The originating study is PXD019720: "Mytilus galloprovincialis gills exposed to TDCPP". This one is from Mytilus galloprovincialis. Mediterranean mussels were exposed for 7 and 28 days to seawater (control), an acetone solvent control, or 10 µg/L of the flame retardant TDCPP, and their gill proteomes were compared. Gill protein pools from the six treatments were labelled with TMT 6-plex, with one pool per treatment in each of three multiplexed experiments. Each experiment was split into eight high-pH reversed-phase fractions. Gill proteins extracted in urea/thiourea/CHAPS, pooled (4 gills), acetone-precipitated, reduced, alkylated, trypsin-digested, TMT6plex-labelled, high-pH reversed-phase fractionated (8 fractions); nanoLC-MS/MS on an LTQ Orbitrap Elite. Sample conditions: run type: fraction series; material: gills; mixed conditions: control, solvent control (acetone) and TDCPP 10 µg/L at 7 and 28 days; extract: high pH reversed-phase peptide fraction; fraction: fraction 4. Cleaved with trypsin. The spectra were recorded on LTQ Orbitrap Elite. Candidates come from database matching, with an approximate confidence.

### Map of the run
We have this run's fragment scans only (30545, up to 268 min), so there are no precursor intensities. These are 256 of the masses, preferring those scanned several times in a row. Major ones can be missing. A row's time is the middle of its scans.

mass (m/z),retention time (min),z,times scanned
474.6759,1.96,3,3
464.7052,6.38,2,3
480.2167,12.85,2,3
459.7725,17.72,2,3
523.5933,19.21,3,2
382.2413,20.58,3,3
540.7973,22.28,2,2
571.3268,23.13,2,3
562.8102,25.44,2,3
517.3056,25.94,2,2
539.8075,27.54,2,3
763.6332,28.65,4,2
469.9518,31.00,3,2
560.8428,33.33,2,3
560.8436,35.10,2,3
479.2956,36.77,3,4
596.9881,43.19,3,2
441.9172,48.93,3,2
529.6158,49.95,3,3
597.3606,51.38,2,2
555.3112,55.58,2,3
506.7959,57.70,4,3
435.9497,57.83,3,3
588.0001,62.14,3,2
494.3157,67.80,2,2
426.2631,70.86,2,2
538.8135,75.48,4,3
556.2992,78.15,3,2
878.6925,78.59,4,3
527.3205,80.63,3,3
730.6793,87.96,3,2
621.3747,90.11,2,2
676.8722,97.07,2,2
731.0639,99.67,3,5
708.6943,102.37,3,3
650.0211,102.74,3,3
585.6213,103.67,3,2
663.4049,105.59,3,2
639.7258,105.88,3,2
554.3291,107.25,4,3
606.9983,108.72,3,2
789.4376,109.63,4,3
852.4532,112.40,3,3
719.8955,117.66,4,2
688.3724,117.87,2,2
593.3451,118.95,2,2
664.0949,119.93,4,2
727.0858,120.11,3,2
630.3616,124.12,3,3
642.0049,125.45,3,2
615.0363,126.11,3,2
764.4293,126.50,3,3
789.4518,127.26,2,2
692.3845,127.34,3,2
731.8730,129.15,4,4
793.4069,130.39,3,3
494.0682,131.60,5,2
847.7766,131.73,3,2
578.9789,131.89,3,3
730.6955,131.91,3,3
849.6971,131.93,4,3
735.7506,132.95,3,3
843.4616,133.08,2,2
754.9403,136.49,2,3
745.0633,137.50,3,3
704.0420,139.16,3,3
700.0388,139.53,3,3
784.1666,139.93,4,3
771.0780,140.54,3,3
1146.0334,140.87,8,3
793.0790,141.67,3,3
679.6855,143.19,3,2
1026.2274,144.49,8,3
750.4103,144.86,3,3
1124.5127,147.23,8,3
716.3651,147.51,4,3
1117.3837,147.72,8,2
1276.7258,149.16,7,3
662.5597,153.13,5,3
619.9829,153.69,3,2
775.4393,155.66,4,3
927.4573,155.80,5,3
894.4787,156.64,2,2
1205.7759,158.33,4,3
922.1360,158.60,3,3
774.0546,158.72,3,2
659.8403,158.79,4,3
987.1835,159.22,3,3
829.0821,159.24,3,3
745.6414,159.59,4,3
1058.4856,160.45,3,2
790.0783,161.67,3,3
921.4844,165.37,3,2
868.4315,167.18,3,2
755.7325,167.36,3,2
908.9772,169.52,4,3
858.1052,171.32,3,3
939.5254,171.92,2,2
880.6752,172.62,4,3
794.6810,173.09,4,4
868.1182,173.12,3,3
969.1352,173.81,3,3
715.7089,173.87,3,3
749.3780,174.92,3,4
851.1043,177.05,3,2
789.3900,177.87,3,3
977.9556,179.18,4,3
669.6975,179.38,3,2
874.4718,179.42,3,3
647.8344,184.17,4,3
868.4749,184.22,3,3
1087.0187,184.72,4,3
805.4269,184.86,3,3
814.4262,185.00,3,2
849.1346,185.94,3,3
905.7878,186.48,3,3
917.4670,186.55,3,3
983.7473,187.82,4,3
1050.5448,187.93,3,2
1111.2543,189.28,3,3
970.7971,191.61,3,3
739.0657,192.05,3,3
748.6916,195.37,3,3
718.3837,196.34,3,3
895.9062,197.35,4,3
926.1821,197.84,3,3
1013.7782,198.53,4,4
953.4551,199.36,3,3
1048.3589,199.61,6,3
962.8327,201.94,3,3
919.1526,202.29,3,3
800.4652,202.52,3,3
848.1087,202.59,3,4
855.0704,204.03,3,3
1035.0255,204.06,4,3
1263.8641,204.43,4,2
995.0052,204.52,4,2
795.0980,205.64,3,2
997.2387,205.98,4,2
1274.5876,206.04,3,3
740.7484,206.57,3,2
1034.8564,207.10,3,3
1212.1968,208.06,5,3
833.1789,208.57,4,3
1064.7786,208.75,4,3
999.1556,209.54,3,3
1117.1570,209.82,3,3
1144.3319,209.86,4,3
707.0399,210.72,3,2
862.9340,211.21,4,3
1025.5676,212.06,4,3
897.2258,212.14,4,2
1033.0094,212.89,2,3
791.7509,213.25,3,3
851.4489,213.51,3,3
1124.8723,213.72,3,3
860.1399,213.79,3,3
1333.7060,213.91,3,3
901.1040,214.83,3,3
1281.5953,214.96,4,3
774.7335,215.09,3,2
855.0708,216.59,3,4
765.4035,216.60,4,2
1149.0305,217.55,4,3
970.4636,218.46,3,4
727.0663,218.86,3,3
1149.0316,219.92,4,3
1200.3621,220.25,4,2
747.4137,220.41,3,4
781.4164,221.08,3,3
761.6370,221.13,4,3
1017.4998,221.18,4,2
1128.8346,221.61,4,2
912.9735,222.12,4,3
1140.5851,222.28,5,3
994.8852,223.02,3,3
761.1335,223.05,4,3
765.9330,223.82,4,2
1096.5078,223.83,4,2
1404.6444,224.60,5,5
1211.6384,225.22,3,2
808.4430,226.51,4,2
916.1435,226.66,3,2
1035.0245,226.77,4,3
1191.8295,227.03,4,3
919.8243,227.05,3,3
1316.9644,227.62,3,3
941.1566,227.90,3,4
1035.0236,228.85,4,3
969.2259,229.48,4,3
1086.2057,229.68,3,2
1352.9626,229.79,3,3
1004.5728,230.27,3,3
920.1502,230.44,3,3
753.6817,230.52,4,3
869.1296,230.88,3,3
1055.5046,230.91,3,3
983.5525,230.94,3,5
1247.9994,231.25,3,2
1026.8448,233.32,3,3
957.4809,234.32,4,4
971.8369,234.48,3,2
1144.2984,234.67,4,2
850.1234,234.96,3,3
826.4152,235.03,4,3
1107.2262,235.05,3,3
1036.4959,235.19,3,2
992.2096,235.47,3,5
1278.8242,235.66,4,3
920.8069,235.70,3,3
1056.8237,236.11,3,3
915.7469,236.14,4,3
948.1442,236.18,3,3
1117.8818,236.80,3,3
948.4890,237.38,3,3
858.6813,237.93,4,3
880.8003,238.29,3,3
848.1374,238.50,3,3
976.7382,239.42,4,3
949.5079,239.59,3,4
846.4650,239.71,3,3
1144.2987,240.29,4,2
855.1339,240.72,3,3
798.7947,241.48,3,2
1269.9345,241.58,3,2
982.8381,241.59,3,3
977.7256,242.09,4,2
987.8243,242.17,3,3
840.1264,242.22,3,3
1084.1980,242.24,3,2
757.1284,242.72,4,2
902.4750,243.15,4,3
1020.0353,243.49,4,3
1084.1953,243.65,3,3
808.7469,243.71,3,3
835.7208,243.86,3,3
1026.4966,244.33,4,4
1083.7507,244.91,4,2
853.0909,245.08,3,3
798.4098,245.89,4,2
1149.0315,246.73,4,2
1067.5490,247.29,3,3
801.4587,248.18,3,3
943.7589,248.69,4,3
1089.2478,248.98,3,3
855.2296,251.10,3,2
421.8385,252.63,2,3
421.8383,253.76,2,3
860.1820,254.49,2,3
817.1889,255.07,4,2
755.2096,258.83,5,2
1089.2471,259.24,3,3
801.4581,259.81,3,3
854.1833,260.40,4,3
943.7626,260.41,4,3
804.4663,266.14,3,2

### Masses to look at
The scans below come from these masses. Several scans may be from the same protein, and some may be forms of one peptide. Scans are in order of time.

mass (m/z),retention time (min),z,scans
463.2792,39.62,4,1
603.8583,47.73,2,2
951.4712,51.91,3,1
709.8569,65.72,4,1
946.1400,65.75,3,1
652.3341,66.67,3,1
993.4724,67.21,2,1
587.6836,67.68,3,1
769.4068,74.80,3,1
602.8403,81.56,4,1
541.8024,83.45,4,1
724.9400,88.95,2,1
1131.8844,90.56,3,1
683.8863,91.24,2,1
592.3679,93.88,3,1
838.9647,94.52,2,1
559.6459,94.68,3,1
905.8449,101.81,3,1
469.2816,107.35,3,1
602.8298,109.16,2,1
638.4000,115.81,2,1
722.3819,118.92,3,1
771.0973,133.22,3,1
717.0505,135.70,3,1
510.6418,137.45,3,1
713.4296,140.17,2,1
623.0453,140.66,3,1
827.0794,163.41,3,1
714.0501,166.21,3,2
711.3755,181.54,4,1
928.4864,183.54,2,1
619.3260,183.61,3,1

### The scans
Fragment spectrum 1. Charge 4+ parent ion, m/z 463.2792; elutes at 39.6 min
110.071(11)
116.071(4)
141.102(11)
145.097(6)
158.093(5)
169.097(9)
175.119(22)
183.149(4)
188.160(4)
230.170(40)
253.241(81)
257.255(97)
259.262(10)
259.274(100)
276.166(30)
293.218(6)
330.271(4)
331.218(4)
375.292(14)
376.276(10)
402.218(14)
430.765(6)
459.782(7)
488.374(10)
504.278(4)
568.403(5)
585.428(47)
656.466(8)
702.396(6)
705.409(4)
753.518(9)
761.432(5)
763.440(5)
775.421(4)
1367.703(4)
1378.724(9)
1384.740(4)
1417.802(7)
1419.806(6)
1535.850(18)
Possible identities: {"(tmt)-TEK(tmt)DGK(tmt)VETR": 0.90}
Ion assignments:
158.093,y1-NH3
175.119,y1
230.170,whole tag
276.166,y2
331.218,b1
459.782,y6++
504.278,y4

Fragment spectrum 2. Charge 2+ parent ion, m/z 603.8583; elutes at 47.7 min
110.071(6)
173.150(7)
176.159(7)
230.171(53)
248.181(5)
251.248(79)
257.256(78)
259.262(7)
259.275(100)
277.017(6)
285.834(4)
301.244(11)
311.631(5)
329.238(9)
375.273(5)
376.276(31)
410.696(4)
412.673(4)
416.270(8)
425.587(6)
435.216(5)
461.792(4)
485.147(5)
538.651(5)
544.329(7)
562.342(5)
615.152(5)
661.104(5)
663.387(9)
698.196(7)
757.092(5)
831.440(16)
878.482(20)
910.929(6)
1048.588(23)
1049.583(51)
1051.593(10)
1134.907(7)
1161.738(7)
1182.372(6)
Possible identities: {"(tmt)-VSQTADK(tmt)": 0.65}
Ion assignments:
230.171,whole tag
301.244,a1
329.238,b1
376.276,y1
416.270,b2
544.329,b3
562.342,y3
663.387,y4
831.440,b6
878.482,y6

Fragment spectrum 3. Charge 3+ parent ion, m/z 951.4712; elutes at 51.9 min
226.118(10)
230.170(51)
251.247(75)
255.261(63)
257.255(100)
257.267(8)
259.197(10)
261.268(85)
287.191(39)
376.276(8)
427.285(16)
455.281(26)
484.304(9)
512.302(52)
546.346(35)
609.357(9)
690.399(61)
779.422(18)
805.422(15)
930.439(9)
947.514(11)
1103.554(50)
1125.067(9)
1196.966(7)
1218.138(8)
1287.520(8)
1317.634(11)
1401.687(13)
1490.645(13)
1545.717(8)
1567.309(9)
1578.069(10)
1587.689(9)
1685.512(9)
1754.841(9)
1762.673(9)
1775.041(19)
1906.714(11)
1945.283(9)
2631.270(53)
Possible identities: {"(tmt)-GPAGPP(ox)GPAGM(ox)QGEAGRP(ox)GQDGSP(ox)GK(tmt)": 0.35}
Ion assignments:
226.118,int(PAG)
230.170,whole tag
259.197,a1
287.191,b1
376.276,y1
427.285,a3
455.281,b3
484.304,a4
512.302,b4
546.346,y3
609.357,b5
690.399,y5
779.422,b7
805.422,y6
947.514,b9
1103.554,y9
1401.687,b14-CH4SO

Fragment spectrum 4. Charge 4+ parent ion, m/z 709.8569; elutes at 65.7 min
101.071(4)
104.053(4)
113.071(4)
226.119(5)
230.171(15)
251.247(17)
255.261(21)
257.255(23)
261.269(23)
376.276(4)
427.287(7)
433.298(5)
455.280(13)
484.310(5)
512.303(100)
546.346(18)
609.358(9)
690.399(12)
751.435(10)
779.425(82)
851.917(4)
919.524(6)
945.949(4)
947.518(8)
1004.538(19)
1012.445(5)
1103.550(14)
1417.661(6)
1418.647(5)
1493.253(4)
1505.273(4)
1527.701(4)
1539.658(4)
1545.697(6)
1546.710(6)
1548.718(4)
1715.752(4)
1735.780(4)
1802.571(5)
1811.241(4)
Possible identities: {"(tmt)-GPAGPP(ox)GPAGMQGEAGRP(ox)GQDGSP(ox)GK(tmt)": 0.40}
Ion assignments:
101.071,imm(Q)
104.053,imm(M)
226.119,int(PAG)
230.171,whole tag
376.276,y1
427.287,a3
433.298,y2
455.280,b3
484.310,a4
512.303,b4
546.346,y3
609.358,b5
690.399,y5
751.435,a7
779.425,b7
919.524,a9
947.518,b9
1004.538,b10
1103.550,y9

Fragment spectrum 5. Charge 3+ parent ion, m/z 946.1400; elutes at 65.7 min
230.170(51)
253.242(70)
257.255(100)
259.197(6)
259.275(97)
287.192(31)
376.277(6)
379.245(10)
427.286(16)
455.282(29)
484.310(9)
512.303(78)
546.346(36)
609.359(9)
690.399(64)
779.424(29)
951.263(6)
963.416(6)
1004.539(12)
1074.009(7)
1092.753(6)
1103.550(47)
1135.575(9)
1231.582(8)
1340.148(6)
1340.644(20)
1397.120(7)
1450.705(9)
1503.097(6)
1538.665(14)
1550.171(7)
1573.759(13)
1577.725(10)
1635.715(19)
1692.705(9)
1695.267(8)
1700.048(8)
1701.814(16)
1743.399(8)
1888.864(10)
Possible identities: {"(tmt)-GPAGPP(ox)GPAGMQGEAGRP(ox)GQDGSP(ox)GK(tmt)": 0.40}
Ion assignments:
230.170,whole tag
259.197,a1
287.192,b1
376.277,y1
427.286,a3
455.282,b3
484.310,a4
512.303,b4
546.346,y3
609.359,b5
690.399,y5
779.424,b7
1004.539,b10
1074.009,b21++
1103.550,y9
1135.575,b11
1573.759,y14
1701.814,y15

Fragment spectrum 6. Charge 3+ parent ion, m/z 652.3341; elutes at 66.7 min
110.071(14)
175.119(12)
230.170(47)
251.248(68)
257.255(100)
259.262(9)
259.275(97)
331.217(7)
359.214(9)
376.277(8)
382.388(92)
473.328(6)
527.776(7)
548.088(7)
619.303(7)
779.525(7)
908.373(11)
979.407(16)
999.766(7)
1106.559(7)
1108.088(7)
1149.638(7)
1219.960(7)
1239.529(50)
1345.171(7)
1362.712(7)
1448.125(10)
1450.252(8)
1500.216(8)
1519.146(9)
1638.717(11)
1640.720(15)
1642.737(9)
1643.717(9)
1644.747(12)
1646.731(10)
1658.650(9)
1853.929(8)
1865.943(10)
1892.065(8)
Possible identities: {"(tmt)-EK(tmt)PYAC(cam)EVC(cam)NAR": 0.90}
Ion assignments:
175.119,y1
230.170,whole tag
331.217,a1
359.214,b1
619.303,y5
908.373,y7
979.407,y8
1239.529,y10

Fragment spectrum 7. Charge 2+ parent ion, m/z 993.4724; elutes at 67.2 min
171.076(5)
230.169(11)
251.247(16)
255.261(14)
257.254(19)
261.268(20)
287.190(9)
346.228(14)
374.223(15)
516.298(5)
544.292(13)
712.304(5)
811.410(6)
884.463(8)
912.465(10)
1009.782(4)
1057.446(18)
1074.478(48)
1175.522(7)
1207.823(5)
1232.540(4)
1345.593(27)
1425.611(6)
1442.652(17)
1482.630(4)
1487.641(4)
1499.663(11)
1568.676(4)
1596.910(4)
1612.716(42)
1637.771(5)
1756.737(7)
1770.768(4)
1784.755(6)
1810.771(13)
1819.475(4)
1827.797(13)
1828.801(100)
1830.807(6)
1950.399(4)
Possible identities: {"(tmt)-GSP(ox)GPP(ox)GTP(ox)GPQGMQGMR": 0.30, "(tmt)-GSP(ox)GPP(ox)GTPGPQGMQGM(ox)R": 0.05}
Localization is not certain.
Ion assignments for the first candidate:
171.076,int(P(ox)G)
230.169,whole tag
287.190,b1
346.228,a2
374.223,b2
516.298,a4
544.292,b4
811.410,b7
884.463,a8
912.465,b8
1057.446,y10-NH3
1074.478,y10
1175.522,y11
1232.540,y12
1345.593,y13
1425.611,y14-NH3
1442.652,y14
1482.630,y15-NH3
1499.663,y15
1612.716,y16

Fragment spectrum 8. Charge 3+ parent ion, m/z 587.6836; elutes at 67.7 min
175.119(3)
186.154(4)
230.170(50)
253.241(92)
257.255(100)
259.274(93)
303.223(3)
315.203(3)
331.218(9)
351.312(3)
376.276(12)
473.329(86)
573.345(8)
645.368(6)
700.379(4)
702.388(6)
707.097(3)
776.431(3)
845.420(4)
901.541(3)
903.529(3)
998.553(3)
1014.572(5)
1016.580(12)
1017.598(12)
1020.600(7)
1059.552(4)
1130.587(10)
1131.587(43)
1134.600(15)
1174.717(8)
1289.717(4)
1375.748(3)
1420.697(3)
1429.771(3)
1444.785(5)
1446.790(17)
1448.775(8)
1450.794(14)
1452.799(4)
Possible identities: {"(tmt)-TLEEGK(tmt)GDPK(tmt)": 0.99}
Ion assignments:
230.170,whole tag
303.223,a1
331.218,b1
376.276,y1
473.329,y2
573.345,b3
702.388,b4

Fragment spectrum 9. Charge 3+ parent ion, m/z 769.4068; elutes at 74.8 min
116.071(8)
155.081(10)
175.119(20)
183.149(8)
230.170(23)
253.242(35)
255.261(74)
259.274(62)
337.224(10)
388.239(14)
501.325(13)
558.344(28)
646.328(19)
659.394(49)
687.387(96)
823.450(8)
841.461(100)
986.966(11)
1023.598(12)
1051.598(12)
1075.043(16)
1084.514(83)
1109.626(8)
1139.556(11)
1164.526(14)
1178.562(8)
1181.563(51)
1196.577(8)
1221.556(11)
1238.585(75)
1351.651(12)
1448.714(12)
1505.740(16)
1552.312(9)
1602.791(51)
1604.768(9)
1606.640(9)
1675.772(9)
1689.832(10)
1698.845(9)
Possible identities: {"(tmt)-GTLGEPGPLGPP(ox)GERGQTGQR": 0.40}
Ion assignments:
155.081,int(PG)
175.119,y1
230.170,whole tag
388.239,b2
501.325,b3
558.344,b4
646.328,y6
659.394,a5
687.387,b5
823.450,b7-H2O
841.461,b7
1023.598,a9
1051.598,b9
1084.514,y10-NH3
1181.563,y11-NH3
1238.585,y12-NH3
1448.714,y14-NH3
1505.740,y15-NH3
1602.791,y16-NH3

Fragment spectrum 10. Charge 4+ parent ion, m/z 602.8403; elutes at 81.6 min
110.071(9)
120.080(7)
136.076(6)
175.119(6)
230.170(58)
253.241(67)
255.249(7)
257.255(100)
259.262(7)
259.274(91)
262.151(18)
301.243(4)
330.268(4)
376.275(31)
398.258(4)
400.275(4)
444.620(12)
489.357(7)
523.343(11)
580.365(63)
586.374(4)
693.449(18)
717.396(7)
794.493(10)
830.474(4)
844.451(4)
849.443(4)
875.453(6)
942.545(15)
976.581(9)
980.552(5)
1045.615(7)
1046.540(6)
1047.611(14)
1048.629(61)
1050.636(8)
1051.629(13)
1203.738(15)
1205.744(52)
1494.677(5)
Possible identities: {"(tmt)-RPTENEK(tmt)DGETIGFK(tmt)": 0.90}
Ion assignments:
120.080,imm(F)
230.170,whole tag
376.275,y1
523.343,y2
580.365,y3
693.449,y4
794.493,y5
849.443,b11-H2O++
980.552,y7

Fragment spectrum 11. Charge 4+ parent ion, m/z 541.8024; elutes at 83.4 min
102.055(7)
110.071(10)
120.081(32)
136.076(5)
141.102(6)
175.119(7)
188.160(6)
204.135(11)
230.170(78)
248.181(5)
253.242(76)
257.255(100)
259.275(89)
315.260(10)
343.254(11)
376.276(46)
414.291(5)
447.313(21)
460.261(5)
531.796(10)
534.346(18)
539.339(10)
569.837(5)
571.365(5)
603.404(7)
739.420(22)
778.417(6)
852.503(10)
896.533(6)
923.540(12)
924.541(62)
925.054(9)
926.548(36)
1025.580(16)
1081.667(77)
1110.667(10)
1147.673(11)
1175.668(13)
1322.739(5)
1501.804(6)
Possible identities: {"(tmt)-HGK(tmt)DELFTDESAK(tmt)": 0.99}
Ion assignments:
102.055,imm(E)
110.071,imm(H)
120.081,imm(F)
230.170,whole tag
376.276,y1
447.313,y2
534.346,y3
569.837,b6++
778.417,y5
896.533,b4
1025.580,b5
1501.804,b9

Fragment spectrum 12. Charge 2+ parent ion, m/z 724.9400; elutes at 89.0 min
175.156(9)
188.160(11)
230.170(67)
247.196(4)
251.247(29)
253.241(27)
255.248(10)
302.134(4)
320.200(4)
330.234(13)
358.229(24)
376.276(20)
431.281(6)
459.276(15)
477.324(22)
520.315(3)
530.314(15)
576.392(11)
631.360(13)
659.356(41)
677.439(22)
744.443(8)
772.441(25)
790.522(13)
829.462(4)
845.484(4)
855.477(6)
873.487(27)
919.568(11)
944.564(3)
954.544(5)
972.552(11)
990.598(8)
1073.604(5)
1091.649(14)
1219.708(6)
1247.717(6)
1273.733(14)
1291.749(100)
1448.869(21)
Possible identities: none found

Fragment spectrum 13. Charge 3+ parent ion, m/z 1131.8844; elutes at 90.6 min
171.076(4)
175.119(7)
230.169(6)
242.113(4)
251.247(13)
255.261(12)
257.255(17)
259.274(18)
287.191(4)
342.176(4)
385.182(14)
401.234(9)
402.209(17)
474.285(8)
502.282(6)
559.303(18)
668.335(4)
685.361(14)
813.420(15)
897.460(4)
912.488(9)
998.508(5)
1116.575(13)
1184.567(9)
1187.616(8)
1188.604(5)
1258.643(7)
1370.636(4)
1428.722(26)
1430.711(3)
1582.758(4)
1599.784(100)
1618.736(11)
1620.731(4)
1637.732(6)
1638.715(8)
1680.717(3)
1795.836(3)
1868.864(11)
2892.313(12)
Possible identities: {"(tmt)-GNTGPP(ox)GATGEAGGRGPDGNP(ox)GAAGFVGAP(ox)GIP(ox)GGR": 0.65}
Ion assignments:
171.076,int(P(ox)G)
175.119,y1
230.169,whole tag
242.113,int(P(ox)GA)
287.191,b1
385.182,y4-NH3
401.234,b2
402.209,y4
474.285,a3
502.282,b3
559.303,b4
668.335,y7-NH3
685.361,y7
813.420,y9
897.460,b8
912.488,y10
998.508,b9
1116.575,y12
1184.567,b11
1187.616,y13
1258.643,y14
1428.722,y16
1599.784,y18

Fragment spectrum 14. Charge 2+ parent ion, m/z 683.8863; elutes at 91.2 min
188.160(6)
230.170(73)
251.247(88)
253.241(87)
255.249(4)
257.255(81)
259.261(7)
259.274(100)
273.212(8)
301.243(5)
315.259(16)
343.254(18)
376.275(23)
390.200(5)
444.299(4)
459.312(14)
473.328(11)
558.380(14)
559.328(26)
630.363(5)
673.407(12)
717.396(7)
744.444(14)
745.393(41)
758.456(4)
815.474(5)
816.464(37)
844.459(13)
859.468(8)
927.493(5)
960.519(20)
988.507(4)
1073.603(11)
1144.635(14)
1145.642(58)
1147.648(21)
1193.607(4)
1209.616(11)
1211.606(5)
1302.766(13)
Possible identities: {"(tmt)-LTDADVM(ox)K(tmt)": 0.99}
Ion assignments:
230.170,whole tag
315.259,a1
343.254,b1
376.275,y1
444.299,b2
459.312,y2-CH4SO
558.380,y3-CH4SO
559.328,b3
630.363,b4
673.407,y4-CH4SO
717.396,a5
744.444,y5-CH4SO
745.393,b5
816.464,a6
844.459,b6
859.468,y6-CH4SO
927.493,b7-CH4SO
960.519,y7-CH4SO

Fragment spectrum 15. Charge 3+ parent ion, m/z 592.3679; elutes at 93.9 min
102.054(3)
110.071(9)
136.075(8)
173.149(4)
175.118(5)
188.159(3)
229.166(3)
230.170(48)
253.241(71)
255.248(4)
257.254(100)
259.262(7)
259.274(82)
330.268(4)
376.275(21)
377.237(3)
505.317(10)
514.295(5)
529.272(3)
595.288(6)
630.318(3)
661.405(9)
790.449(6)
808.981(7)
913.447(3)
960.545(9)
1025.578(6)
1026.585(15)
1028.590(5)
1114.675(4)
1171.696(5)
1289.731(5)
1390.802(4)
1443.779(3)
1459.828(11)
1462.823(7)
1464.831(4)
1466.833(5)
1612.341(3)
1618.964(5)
Possible identities: {"(tmt)-VK(tmt)EGLEGVEK(tmt)": 0.90}
Ion assignments:
102.054,imm(E)
230.170,whole tag
376.275,y1
505.317,y2
661.405,y4
790.449,y5
960.545,y7
1114.675,b6
1171.696,b7

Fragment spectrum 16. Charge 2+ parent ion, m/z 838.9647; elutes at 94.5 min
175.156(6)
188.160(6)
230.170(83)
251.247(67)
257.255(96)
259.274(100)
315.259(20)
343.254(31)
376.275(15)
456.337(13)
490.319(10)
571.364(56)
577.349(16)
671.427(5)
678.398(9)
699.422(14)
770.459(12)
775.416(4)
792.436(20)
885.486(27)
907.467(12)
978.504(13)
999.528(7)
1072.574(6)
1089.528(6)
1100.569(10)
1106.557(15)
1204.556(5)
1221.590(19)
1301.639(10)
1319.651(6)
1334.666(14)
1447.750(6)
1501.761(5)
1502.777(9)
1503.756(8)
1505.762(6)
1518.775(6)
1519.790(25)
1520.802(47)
Possible identities: {"(tmt)-LLDQADNTSNK(tmt)": 0.99}
Ion assignments:
230.170,whole tag
315.259,a1
343.254,b1
376.275,y1
456.337,b2
490.319,y2
571.364,b3
577.349,y3
671.427,a4
678.398,y4
699.422,b4
770.459,b5
775.416,y5-NH3
792.436,y5
885.486,b6
907.467,y6
978.504,y7
999.528,b7
1089.528,y8-NH3
1100.569,b8
1106.557,y8
1204.556,y9-NH3
1221.590,y9
1301.639,b10
1334.666,y10

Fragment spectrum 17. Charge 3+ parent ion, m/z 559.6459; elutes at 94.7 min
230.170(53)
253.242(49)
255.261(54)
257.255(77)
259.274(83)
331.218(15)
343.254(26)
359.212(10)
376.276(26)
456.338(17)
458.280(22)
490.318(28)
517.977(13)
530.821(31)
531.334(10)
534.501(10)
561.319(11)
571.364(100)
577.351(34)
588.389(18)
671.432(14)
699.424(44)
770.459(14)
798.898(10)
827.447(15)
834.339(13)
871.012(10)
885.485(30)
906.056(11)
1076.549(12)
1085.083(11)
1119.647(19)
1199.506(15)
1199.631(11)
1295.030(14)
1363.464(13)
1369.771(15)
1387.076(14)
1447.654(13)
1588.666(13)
Same neutral mass as scan 16, at another charge and at about the same time. Recurring here: scan 16's b2, b3, b4, b5, b6, y1, y2 and y3.
Possible identities: {"(tmt)-LLDQADNTSNK(tmt)": 0.99}
Ion assignments:
230.170,whole tag
343.254,b1
376.276,y1
456.338,b2
490.318,y2
571.364,b3
577.351,y3
671.432,a4
699.424,b4
770.459,b5
885.485,b6

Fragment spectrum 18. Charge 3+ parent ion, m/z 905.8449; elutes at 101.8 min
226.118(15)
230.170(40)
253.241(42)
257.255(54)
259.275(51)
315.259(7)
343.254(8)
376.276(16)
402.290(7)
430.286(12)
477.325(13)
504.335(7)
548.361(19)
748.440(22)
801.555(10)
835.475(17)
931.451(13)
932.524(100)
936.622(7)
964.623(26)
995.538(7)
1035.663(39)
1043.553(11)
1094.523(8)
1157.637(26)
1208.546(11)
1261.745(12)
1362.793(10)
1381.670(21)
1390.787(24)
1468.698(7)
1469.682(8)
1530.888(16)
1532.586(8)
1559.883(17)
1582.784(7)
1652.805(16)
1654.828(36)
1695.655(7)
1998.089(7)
Possible identities: {"(tmt)-K(tmt)LTYAPEEPAPQPSAEATK(tmt)": 0.95}
Ion assignments:
226.118,int(PQ)
230.170,whole tag
376.276,y1
477.325,y2
548.361,y3
748.440,y5
801.555,b3
835.475,y6
932.524,y7
964.623,b4
1035.663,b5
1043.553,y8-NH3
1157.637,y9
1261.745,b7
1390.787,b8

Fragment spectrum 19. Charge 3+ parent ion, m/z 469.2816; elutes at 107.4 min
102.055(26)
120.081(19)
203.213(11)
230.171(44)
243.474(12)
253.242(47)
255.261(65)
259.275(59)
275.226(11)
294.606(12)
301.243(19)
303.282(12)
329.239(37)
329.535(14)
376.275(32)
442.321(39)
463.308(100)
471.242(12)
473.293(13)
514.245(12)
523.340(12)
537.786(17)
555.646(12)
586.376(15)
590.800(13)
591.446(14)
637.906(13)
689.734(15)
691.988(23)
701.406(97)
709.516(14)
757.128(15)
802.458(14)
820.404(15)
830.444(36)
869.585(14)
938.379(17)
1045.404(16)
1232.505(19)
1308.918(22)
Possible identities: {"(tmt)-VISGDELSK(tmt)": 0.99}
Ion assignments:
102.055,imm(E)
230.171,whole tag
301.243,a1
329.239,b1
376.275,y1
442.321,b2
463.308,y2
586.376,b4
701.406,b5
802.458,y5-H2O
830.444,b6

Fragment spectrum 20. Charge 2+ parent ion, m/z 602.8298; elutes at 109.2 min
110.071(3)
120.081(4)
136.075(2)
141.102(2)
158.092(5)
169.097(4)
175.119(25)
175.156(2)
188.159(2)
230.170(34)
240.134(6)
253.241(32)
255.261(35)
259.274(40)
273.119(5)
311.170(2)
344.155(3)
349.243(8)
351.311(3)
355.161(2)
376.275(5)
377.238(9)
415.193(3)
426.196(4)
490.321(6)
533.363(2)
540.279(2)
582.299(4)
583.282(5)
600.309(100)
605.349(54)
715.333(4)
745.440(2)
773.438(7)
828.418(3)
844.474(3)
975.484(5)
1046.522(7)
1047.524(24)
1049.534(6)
Possible identities: {"(tmt)-FLDPAAADR": 0.99}
Ion assignments:
120.081,imm(F)
141.102,int(PA-CO)
158.092,y1-NH3
169.097,int(PA)
175.119,y1
230.170,whole tag
240.134,int(PAA)
273.119,y2-NH3
311.170,int(PAAA)
344.155,y3-NH3
349.243,a1
355.161,int(DPAA)
377.238,b1
415.193,y4-NH3
426.196,int(PAAAD)
490.321,b2
582.299,y6-H2O
583.282,y6-NH3
600.309,y6
605.349,b3
715.333,y7
745.440,a5
773.438,b5
828.418,y8
844.474,b6

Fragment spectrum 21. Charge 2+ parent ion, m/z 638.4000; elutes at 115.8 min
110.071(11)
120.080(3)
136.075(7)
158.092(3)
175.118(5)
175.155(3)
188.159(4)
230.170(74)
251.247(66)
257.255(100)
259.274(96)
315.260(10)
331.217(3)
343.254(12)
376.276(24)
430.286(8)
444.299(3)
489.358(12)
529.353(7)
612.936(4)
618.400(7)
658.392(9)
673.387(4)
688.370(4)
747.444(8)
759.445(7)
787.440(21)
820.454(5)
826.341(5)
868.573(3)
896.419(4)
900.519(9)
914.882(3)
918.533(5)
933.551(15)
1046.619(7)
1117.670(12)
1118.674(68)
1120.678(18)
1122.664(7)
Possible identities: {"(tmt)-LSVEEIK(tmt)": 0.85, "(tmt)-LSVEELK(tmt)": 0.05}
These differ only by I and L, which have the same mass.
Ion assignments for the first candidate:
230.170,whole tag
315.260,a1
343.254,b1
376.276,y1
430.286,b2
489.358,y2
529.353,b3
618.400,y3
658.392,b4
747.444,y4
759.445,a5
787.440,b5
900.519,b6
933.551,y6

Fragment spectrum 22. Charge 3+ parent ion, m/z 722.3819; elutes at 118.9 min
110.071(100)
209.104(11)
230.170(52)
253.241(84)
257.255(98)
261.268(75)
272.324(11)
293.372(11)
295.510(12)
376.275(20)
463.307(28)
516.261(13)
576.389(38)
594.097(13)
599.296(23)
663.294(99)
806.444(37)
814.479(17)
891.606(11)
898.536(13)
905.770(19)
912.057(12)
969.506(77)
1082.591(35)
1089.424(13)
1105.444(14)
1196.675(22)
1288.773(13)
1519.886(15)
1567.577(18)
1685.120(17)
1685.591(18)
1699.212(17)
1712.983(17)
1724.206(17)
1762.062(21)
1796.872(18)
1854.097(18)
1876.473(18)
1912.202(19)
Possible identities: {"(tmt)-DNGM(ox)HAVIIYDDLSK(tmt)": 0.99}
Ion assignments:
110.071,imm(H)
230.170,whole tag
376.275,y1
463.307,y2
516.261,b3
576.389,y3
599.296,b4-CH4SO
663.294,b4
806.444,y5
969.506,y6
1082.591,y7

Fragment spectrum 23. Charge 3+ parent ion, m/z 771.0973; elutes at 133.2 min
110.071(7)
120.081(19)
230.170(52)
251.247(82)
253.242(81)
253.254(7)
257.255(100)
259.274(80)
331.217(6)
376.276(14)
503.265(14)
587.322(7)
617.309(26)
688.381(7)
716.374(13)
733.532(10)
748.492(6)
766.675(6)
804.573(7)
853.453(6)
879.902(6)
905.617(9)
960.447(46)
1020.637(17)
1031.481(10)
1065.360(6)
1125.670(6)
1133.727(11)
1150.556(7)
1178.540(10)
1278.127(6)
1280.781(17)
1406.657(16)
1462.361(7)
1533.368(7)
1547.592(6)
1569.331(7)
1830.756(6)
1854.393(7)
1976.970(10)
Possible identities: {"(tmt)-TGDNVEDAFLDTAK(tmt)K(tmt)": 0.99}
Ion assignments:
120.081,imm(F)
230.170,whole tag
331.217,b1
376.276,y1
503.265,b3
617.309,b4
688.381,a5
716.374,b5
733.532,y2
804.573,y3
905.617,y4
960.447,b7
1020.637,y5
1031.481,b8
1133.727,y6
1150.556,a9
1178.540,b9
1280.781,y7
1406.657,b11

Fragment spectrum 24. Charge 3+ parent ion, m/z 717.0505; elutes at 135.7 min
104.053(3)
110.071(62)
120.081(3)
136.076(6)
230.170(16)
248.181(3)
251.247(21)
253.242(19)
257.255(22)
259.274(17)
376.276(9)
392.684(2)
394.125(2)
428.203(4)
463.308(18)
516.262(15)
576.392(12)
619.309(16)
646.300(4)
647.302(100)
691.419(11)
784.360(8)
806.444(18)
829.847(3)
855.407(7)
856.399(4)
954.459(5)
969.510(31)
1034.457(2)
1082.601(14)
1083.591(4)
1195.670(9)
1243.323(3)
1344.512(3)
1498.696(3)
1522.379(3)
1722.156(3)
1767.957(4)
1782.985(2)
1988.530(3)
Against scan 22, the neutral mass is about 15.99 Da lighter. Shared peaks include scan 22's b3, y1, y2, y3, y5, y6 and y7. Moved by the same mass: that scan's b4 to 647.302.
Possible identities: {"(tmt)-DNGMHAVIIYDDLSK(tmt)": 0.99}
Ion assignments:
104.053,imm(M)
110.071,imm(H)
136.076,imm(Y)
230.170,whole tag
376.276,y1
392.684,b5++
394.125,int(YDD)
428.203,b6++
463.308,y2
516.262,b3
576.392,y3
619.309,a4
647.302,b4
691.419,y4
784.360,b5
806.444,y5
954.459,b7
969.510,y6
1082.601,y7
1195.670,y8

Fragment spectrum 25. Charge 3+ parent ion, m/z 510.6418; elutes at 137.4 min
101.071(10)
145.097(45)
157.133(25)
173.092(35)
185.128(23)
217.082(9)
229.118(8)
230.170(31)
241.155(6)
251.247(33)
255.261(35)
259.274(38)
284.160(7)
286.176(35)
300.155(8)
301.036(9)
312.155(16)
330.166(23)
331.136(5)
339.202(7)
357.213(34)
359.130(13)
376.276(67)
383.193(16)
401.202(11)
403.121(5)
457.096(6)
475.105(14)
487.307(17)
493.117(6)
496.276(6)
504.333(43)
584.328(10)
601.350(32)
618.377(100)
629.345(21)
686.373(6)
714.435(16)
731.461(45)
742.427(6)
Possible identities: {"TAIAIDTIINQK(tmt)": 0.99}
Ion assignments:
101.071,imm(Q)
145.097,a2
157.133,int(AI-CO)
173.092,b2
185.128,int(AI)
217.082,int(DT)
229.118,int(ID)
230.170,whole tag
286.176,b3
300.155,int(AID)
312.155,int(IDT-H2O)
330.166,int(IDT)
339.202,b4-H2O
357.213,b4
376.276,y1
401.202,int(AIDT)
487.307,y2-NH3
504.333,y2
601.350,y3-NH3
618.377,y3
686.373,b7
714.435,y4-NH3
731.461,y4

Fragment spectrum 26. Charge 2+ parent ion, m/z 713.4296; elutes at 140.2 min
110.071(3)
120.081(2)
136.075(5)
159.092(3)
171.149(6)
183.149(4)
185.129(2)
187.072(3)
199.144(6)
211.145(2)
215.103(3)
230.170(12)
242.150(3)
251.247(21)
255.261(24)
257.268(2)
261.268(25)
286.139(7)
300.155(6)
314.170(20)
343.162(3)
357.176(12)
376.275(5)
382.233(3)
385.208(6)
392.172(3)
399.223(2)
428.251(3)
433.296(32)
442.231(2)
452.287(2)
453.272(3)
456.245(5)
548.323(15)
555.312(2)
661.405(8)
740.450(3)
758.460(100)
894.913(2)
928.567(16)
Possible identities: {"VVDALGIPIDGK(tmt)": 0.99}
Ion assignments:
171.149,a2
183.149,int(IP-CO)
185.129,int(AL)
187.072,int(DA)
199.144,b2
211.145,int(IP)
215.103,int(VD)
230.170,whole tag
242.150,int(ALG)
286.139,int(VDA)
300.155,int(DAL)
314.170,b3
357.176,int(DALG)
376.275,y1
385.208,b4
399.223,int(VDAL)
433.296,y2
548.323,y3
555.312,b6
661.405,y4
740.450,y5-H2O
758.460,y5
928.567,y7

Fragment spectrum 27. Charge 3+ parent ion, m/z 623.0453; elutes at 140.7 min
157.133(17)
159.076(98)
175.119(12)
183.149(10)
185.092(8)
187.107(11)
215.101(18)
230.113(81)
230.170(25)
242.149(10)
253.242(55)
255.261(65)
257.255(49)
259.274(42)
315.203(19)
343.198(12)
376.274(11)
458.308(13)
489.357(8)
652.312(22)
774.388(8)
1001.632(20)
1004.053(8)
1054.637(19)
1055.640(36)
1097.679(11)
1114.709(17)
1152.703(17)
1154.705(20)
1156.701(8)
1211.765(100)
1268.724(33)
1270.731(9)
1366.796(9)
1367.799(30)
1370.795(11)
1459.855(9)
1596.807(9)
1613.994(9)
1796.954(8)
Possible identities: {"TGAIVDVPIGK(tmt)EILGR": 0.99}
Ion assignments:
159.076,b2
175.119,y1
230.113,b3
230.170,whole tag
242.149,int(GAI)
315.203,a4
343.198,b4
458.308,y4
1001.632,y7
1097.679,y8-NH3
1114.709,y8
1211.765,y9

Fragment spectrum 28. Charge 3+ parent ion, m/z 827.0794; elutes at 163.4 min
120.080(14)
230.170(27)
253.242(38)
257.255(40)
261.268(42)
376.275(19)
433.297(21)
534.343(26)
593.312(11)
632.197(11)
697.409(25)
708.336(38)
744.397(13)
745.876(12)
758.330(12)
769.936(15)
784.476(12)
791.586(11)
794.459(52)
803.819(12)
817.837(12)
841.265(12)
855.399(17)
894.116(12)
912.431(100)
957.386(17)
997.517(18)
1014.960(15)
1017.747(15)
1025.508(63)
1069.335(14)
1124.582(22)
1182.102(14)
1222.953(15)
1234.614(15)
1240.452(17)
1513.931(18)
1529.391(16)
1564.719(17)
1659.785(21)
Possible identities: {"(tmt)-YAEDFGLVAESC(cam)NPYTGK(tmt)": 0.99}
Ion assignments:
120.080,imm(F)
230.170,whole tag
376.275,y1
433.297,y2
534.343,y3
593.312,b3
697.409,y4
708.336,b4
794.459,y5
855.399,b5
912.431,b6
997.517,a7
1025.508,b7
1124.582,b8

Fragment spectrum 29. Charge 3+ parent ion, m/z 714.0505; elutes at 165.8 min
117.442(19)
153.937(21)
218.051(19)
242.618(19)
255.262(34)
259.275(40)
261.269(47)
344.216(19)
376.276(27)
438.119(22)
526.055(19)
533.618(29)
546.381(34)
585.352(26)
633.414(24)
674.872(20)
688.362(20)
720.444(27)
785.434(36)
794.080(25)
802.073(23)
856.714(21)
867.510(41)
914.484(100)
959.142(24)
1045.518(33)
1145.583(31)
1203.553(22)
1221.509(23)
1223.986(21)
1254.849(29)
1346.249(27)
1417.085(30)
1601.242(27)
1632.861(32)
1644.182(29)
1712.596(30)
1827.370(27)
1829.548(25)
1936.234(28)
Possible identities: {"(tmt)-NIQAEEMVEFSSGLK(tmt)": 0.99}
Ion assignments:
344.216,b1
376.276,y1
546.381,y3
585.352,b3
633.414,y4
720.444,y5
785.434,b5
867.510,y6
914.484,b6
1045.518,b7

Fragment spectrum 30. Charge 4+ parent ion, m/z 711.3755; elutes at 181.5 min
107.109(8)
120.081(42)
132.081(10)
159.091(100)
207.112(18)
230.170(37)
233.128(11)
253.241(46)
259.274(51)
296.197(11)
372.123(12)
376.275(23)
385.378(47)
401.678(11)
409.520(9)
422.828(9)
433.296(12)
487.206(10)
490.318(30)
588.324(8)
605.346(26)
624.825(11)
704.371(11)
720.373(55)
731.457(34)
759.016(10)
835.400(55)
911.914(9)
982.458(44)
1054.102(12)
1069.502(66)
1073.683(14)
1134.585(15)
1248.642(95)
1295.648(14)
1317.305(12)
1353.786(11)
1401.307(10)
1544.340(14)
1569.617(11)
Possible identities: {"(tmt)-K(tmt)DDSETNWLLLSFDDDNK(tmt)": 0.99}
Ion assignments:
120.081,imm(F)
159.091,imm(W)
230.170,whole tag
376.275,y1
490.318,y2
588.324,y3-NH3
605.346,y3
624.825,b7++
720.373,y4
835.400,y5
982.458,y6
1069.502,y7
1248.642,b7
1295.648,y9

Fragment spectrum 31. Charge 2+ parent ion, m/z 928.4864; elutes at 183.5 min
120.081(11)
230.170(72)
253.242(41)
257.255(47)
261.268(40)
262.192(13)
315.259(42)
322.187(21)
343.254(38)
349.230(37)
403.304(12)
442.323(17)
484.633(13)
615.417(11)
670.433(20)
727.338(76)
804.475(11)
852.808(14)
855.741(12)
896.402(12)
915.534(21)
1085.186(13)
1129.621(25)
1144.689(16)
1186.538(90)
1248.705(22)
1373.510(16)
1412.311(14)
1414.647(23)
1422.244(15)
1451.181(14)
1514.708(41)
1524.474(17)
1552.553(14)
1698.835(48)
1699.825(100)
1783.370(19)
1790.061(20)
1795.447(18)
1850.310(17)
Possible identities: {"(tmt)-IVLDSTGVDFEEFR": 0.90}
Ion assignments:
120.081,imm(F)
230.170,whole tag
315.259,a1
322.187,y2
343.254,b1
442.323,b2
670.433,b4
727.338,y5
915.534,b7
1129.621,b9
1186.538,y10
1414.647,y12

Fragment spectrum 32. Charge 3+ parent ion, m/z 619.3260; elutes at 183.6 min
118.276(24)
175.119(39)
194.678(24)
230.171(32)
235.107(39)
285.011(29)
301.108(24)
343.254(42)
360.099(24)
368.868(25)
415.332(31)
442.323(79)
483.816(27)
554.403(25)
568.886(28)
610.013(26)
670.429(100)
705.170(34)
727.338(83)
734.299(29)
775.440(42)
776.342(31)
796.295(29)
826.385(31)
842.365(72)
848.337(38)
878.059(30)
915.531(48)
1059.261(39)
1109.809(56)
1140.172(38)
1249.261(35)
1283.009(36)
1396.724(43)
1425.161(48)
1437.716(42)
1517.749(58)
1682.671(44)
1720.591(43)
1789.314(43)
Same neutral mass as scan 31, at another charge and at about the same time. The peaks in common include scan 31's b1, b2, b4, b7 and y5.
Possible identities: {"(tmt)-IVLDSTGVDFEEFR": 0.99}
Ion assignments:
175.119,y1
230.171,whole tag
343.254,b1
442.323,b2
670.429,b4
727.338,y5
842.365,y6
915.531,b7

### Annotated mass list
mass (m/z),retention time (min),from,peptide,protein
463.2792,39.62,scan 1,(tmt)-TEK(tmt)DGK(tmt)VETR,Erythrocyte membrane protein band 4.1 (A0A8B6FT17)
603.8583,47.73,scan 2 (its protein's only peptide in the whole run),(tmt)-VSQTADK(tmt) (uncertain),"Blast:Heat shock 70 kDa protein 12B (A0A8B6CV76), if the peptide is right (rests on one peptide)"
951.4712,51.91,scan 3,(tmt)-GPAGPP(ox)GPAGM(ox)QGEAGRP(ox)GQDGSP(ox)GK(tmt) (only a guess),"Collagen, type II, alpha (A0A8B6FD83), if the peptide is right"
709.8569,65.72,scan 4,(tmt)-GPAGPP(ox)GPAGMQGEAGRP(ox)GQDGSP(ox)GK(tmt) (only a guess),"Collagen, type II, alpha (A0A8B6FD83), if the peptide is right"
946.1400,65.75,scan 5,(tmt)-GPAGPP(ox)GPAGMQGEAGRP(ox)GQDGSP(ox)GK(tmt) (only a guess),"Collagen, type II, alpha (A0A8B6FD83), if the peptide is right"
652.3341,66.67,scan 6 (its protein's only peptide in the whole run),(tmt)-EK(tmt)PYAC(cam)EVC(cam)NAR,Zinc finger protein ubi-d4 (A0A8B6DN25) (rests on one peptide)
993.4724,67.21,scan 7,(tmt)-GSP(ox)GPP(ox)GTP(ox)GPQGMQGMR (only a guess),"Collagen, type II, alpha (A0A8B6FD83), if the peptide is right"
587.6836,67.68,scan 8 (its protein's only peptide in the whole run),(tmt)-TLEEGK(tmt)GDPK(tmt),Elongation factor 1 alpha-like protein (A0A8B6H473) (rests on one peptide)
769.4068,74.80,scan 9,(tmt)-GTLGEPGPLGPP(ox)GERGQTGQR (only a guess),"Collagen, type II, alpha (A0A8B6FD83), if the peptide is right"
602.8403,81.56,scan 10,(tmt)-RPTENEK(tmt)DGETIGFK(tmt),Erythrocyte membrane protein band 4.1 (A0A8B6FT17)
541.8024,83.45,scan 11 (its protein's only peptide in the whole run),(tmt)-HGK(tmt)DELFTDESAK(tmt),Carnitine O-palmitoyltransferase 2 (A0A8B6EIF1) (rests on one peptide)
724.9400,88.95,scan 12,unknown,-
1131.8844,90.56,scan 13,(tmt)-GNTGPP(ox)GATGEAGGRGPDGNP(ox)GAAGFVGAP(ox)GIP(ox)GGR (uncertain),"Collagen, type II, alpha (A0A8B6FD83), if the peptide is right"
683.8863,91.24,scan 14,(tmt)-LTDADVM(ox)K(tmt),ATP synthase subunit alpha (A0A8B6CRC1)
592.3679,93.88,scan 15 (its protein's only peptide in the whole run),(tmt)-VK(tmt)EGLEGVEK(tmt),Dynein axonemal assembly factor 5 TPR repeats domain-containing protein (A0A8B6HS34) (rests on one peptide)
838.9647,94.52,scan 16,(tmt)-LLDQADNTSNK(tmt),Endoplasmic reticulum transmembrane protein (A0A8B6F1A7)
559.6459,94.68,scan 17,(tmt)-LLDQADNTSNK(tmt),Endoplasmic reticulum transmembrane protein (A0A8B6F1A7)
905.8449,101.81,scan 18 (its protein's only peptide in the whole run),(tmt)-K(tmt)LTYAPEEPAPQPSAEATK(tmt),Beta-arrestin (A0A8B6FQW2) (rests on one peptide)
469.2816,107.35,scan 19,(tmt)-VISGDELSK(tmt),ADF-H domain-containing protein (A0A8B6CEA7)
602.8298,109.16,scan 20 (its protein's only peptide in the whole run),(tmt)-FLDPAAADR,histidine--tRNA ligase (A0A8B6BNN2) (rests on one peptide)
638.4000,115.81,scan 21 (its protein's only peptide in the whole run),(tmt)-LSVEEIK(tmt),Sacsin/Nov domain-containing protein (A0A8B6FE61) (rests on one peptide)
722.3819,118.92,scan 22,(tmt)-DNGM(ox)HAVIIYDDLSK(tmt),ATP synthase subunit alpha (A0A8B6CRC1)
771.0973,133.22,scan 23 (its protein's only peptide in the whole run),(tmt)-TGDNVEDAFLDTAK(tmt)K(tmt),Ras-related protein Rab-14 (A0A8B6CUP7) (rests on one peptide)
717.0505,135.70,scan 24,(tmt)-DNGMHAVIIYDDLSK(tmt),ATP synthase subunit alpha (A0A8B6CRC1)
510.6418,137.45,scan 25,TAIAIDTIINQK(tmt),ATP synthase subunit alpha (A0A8B6CRC1)
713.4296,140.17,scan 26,VVDALGIPIDGK(tmt),ATP synthase subunit alpha (A0A8B6CRC1)
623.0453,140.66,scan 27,TGAIVDVPIGK(tmt)EILGR,ATP synthase subunit alpha (A0A8B6CRC1)
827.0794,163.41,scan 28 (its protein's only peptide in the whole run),(tmt)-YAEDFGLVAESC(cam)NPYTGK(tmt),Dipeptidyl peptidase 1 (A0A8B6HD04) (rests on one peptide)
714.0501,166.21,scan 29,(tmt)-NIQAEEMVEFSSGLK(tmt),ATP synthase subunit alpha (A0A8B6CRC1)
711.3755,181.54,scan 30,(tmt)-K(tmt)DDSETNWLLLSFDDDNK(tmt),ADF-H domain-containing protein (A0A8B6CEA7)
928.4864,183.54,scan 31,(tmt)-IVLDSTGVDFEEFR,ADF-H domain-containing protein (A0A8B6CEA7)
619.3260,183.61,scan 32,(tmt)-IVLDSTGVDFEEFR,ADF-H domain-containing protein (A0A8B6CEA7)

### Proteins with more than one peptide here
- Scans 1 and 10: 2 peptides of Erythrocyte membrane protein band 4.1 (MGAL_10B088101, A0A8B6FT17). These scans cover residues 438-452 and 951-960 of its 1012 residues.
- Scans 14, 22, 24, 25, 26, 27 and 29: 6 peptides of ATP synthase subunit alpha (MGAL_10B056553, A0A8B6CRC1). These scans cover residues 87-101, 132-159, 217-228, 261-268 and 300-314 of its 551 residues.
- Scans 19, 30, 31 and 32: 3 peptides of ADF-H domain-containing protein (MGAL_10B009277, A0A8B6CEA7). These scans cover residues 18-49 and 64-72 of its 81 residues.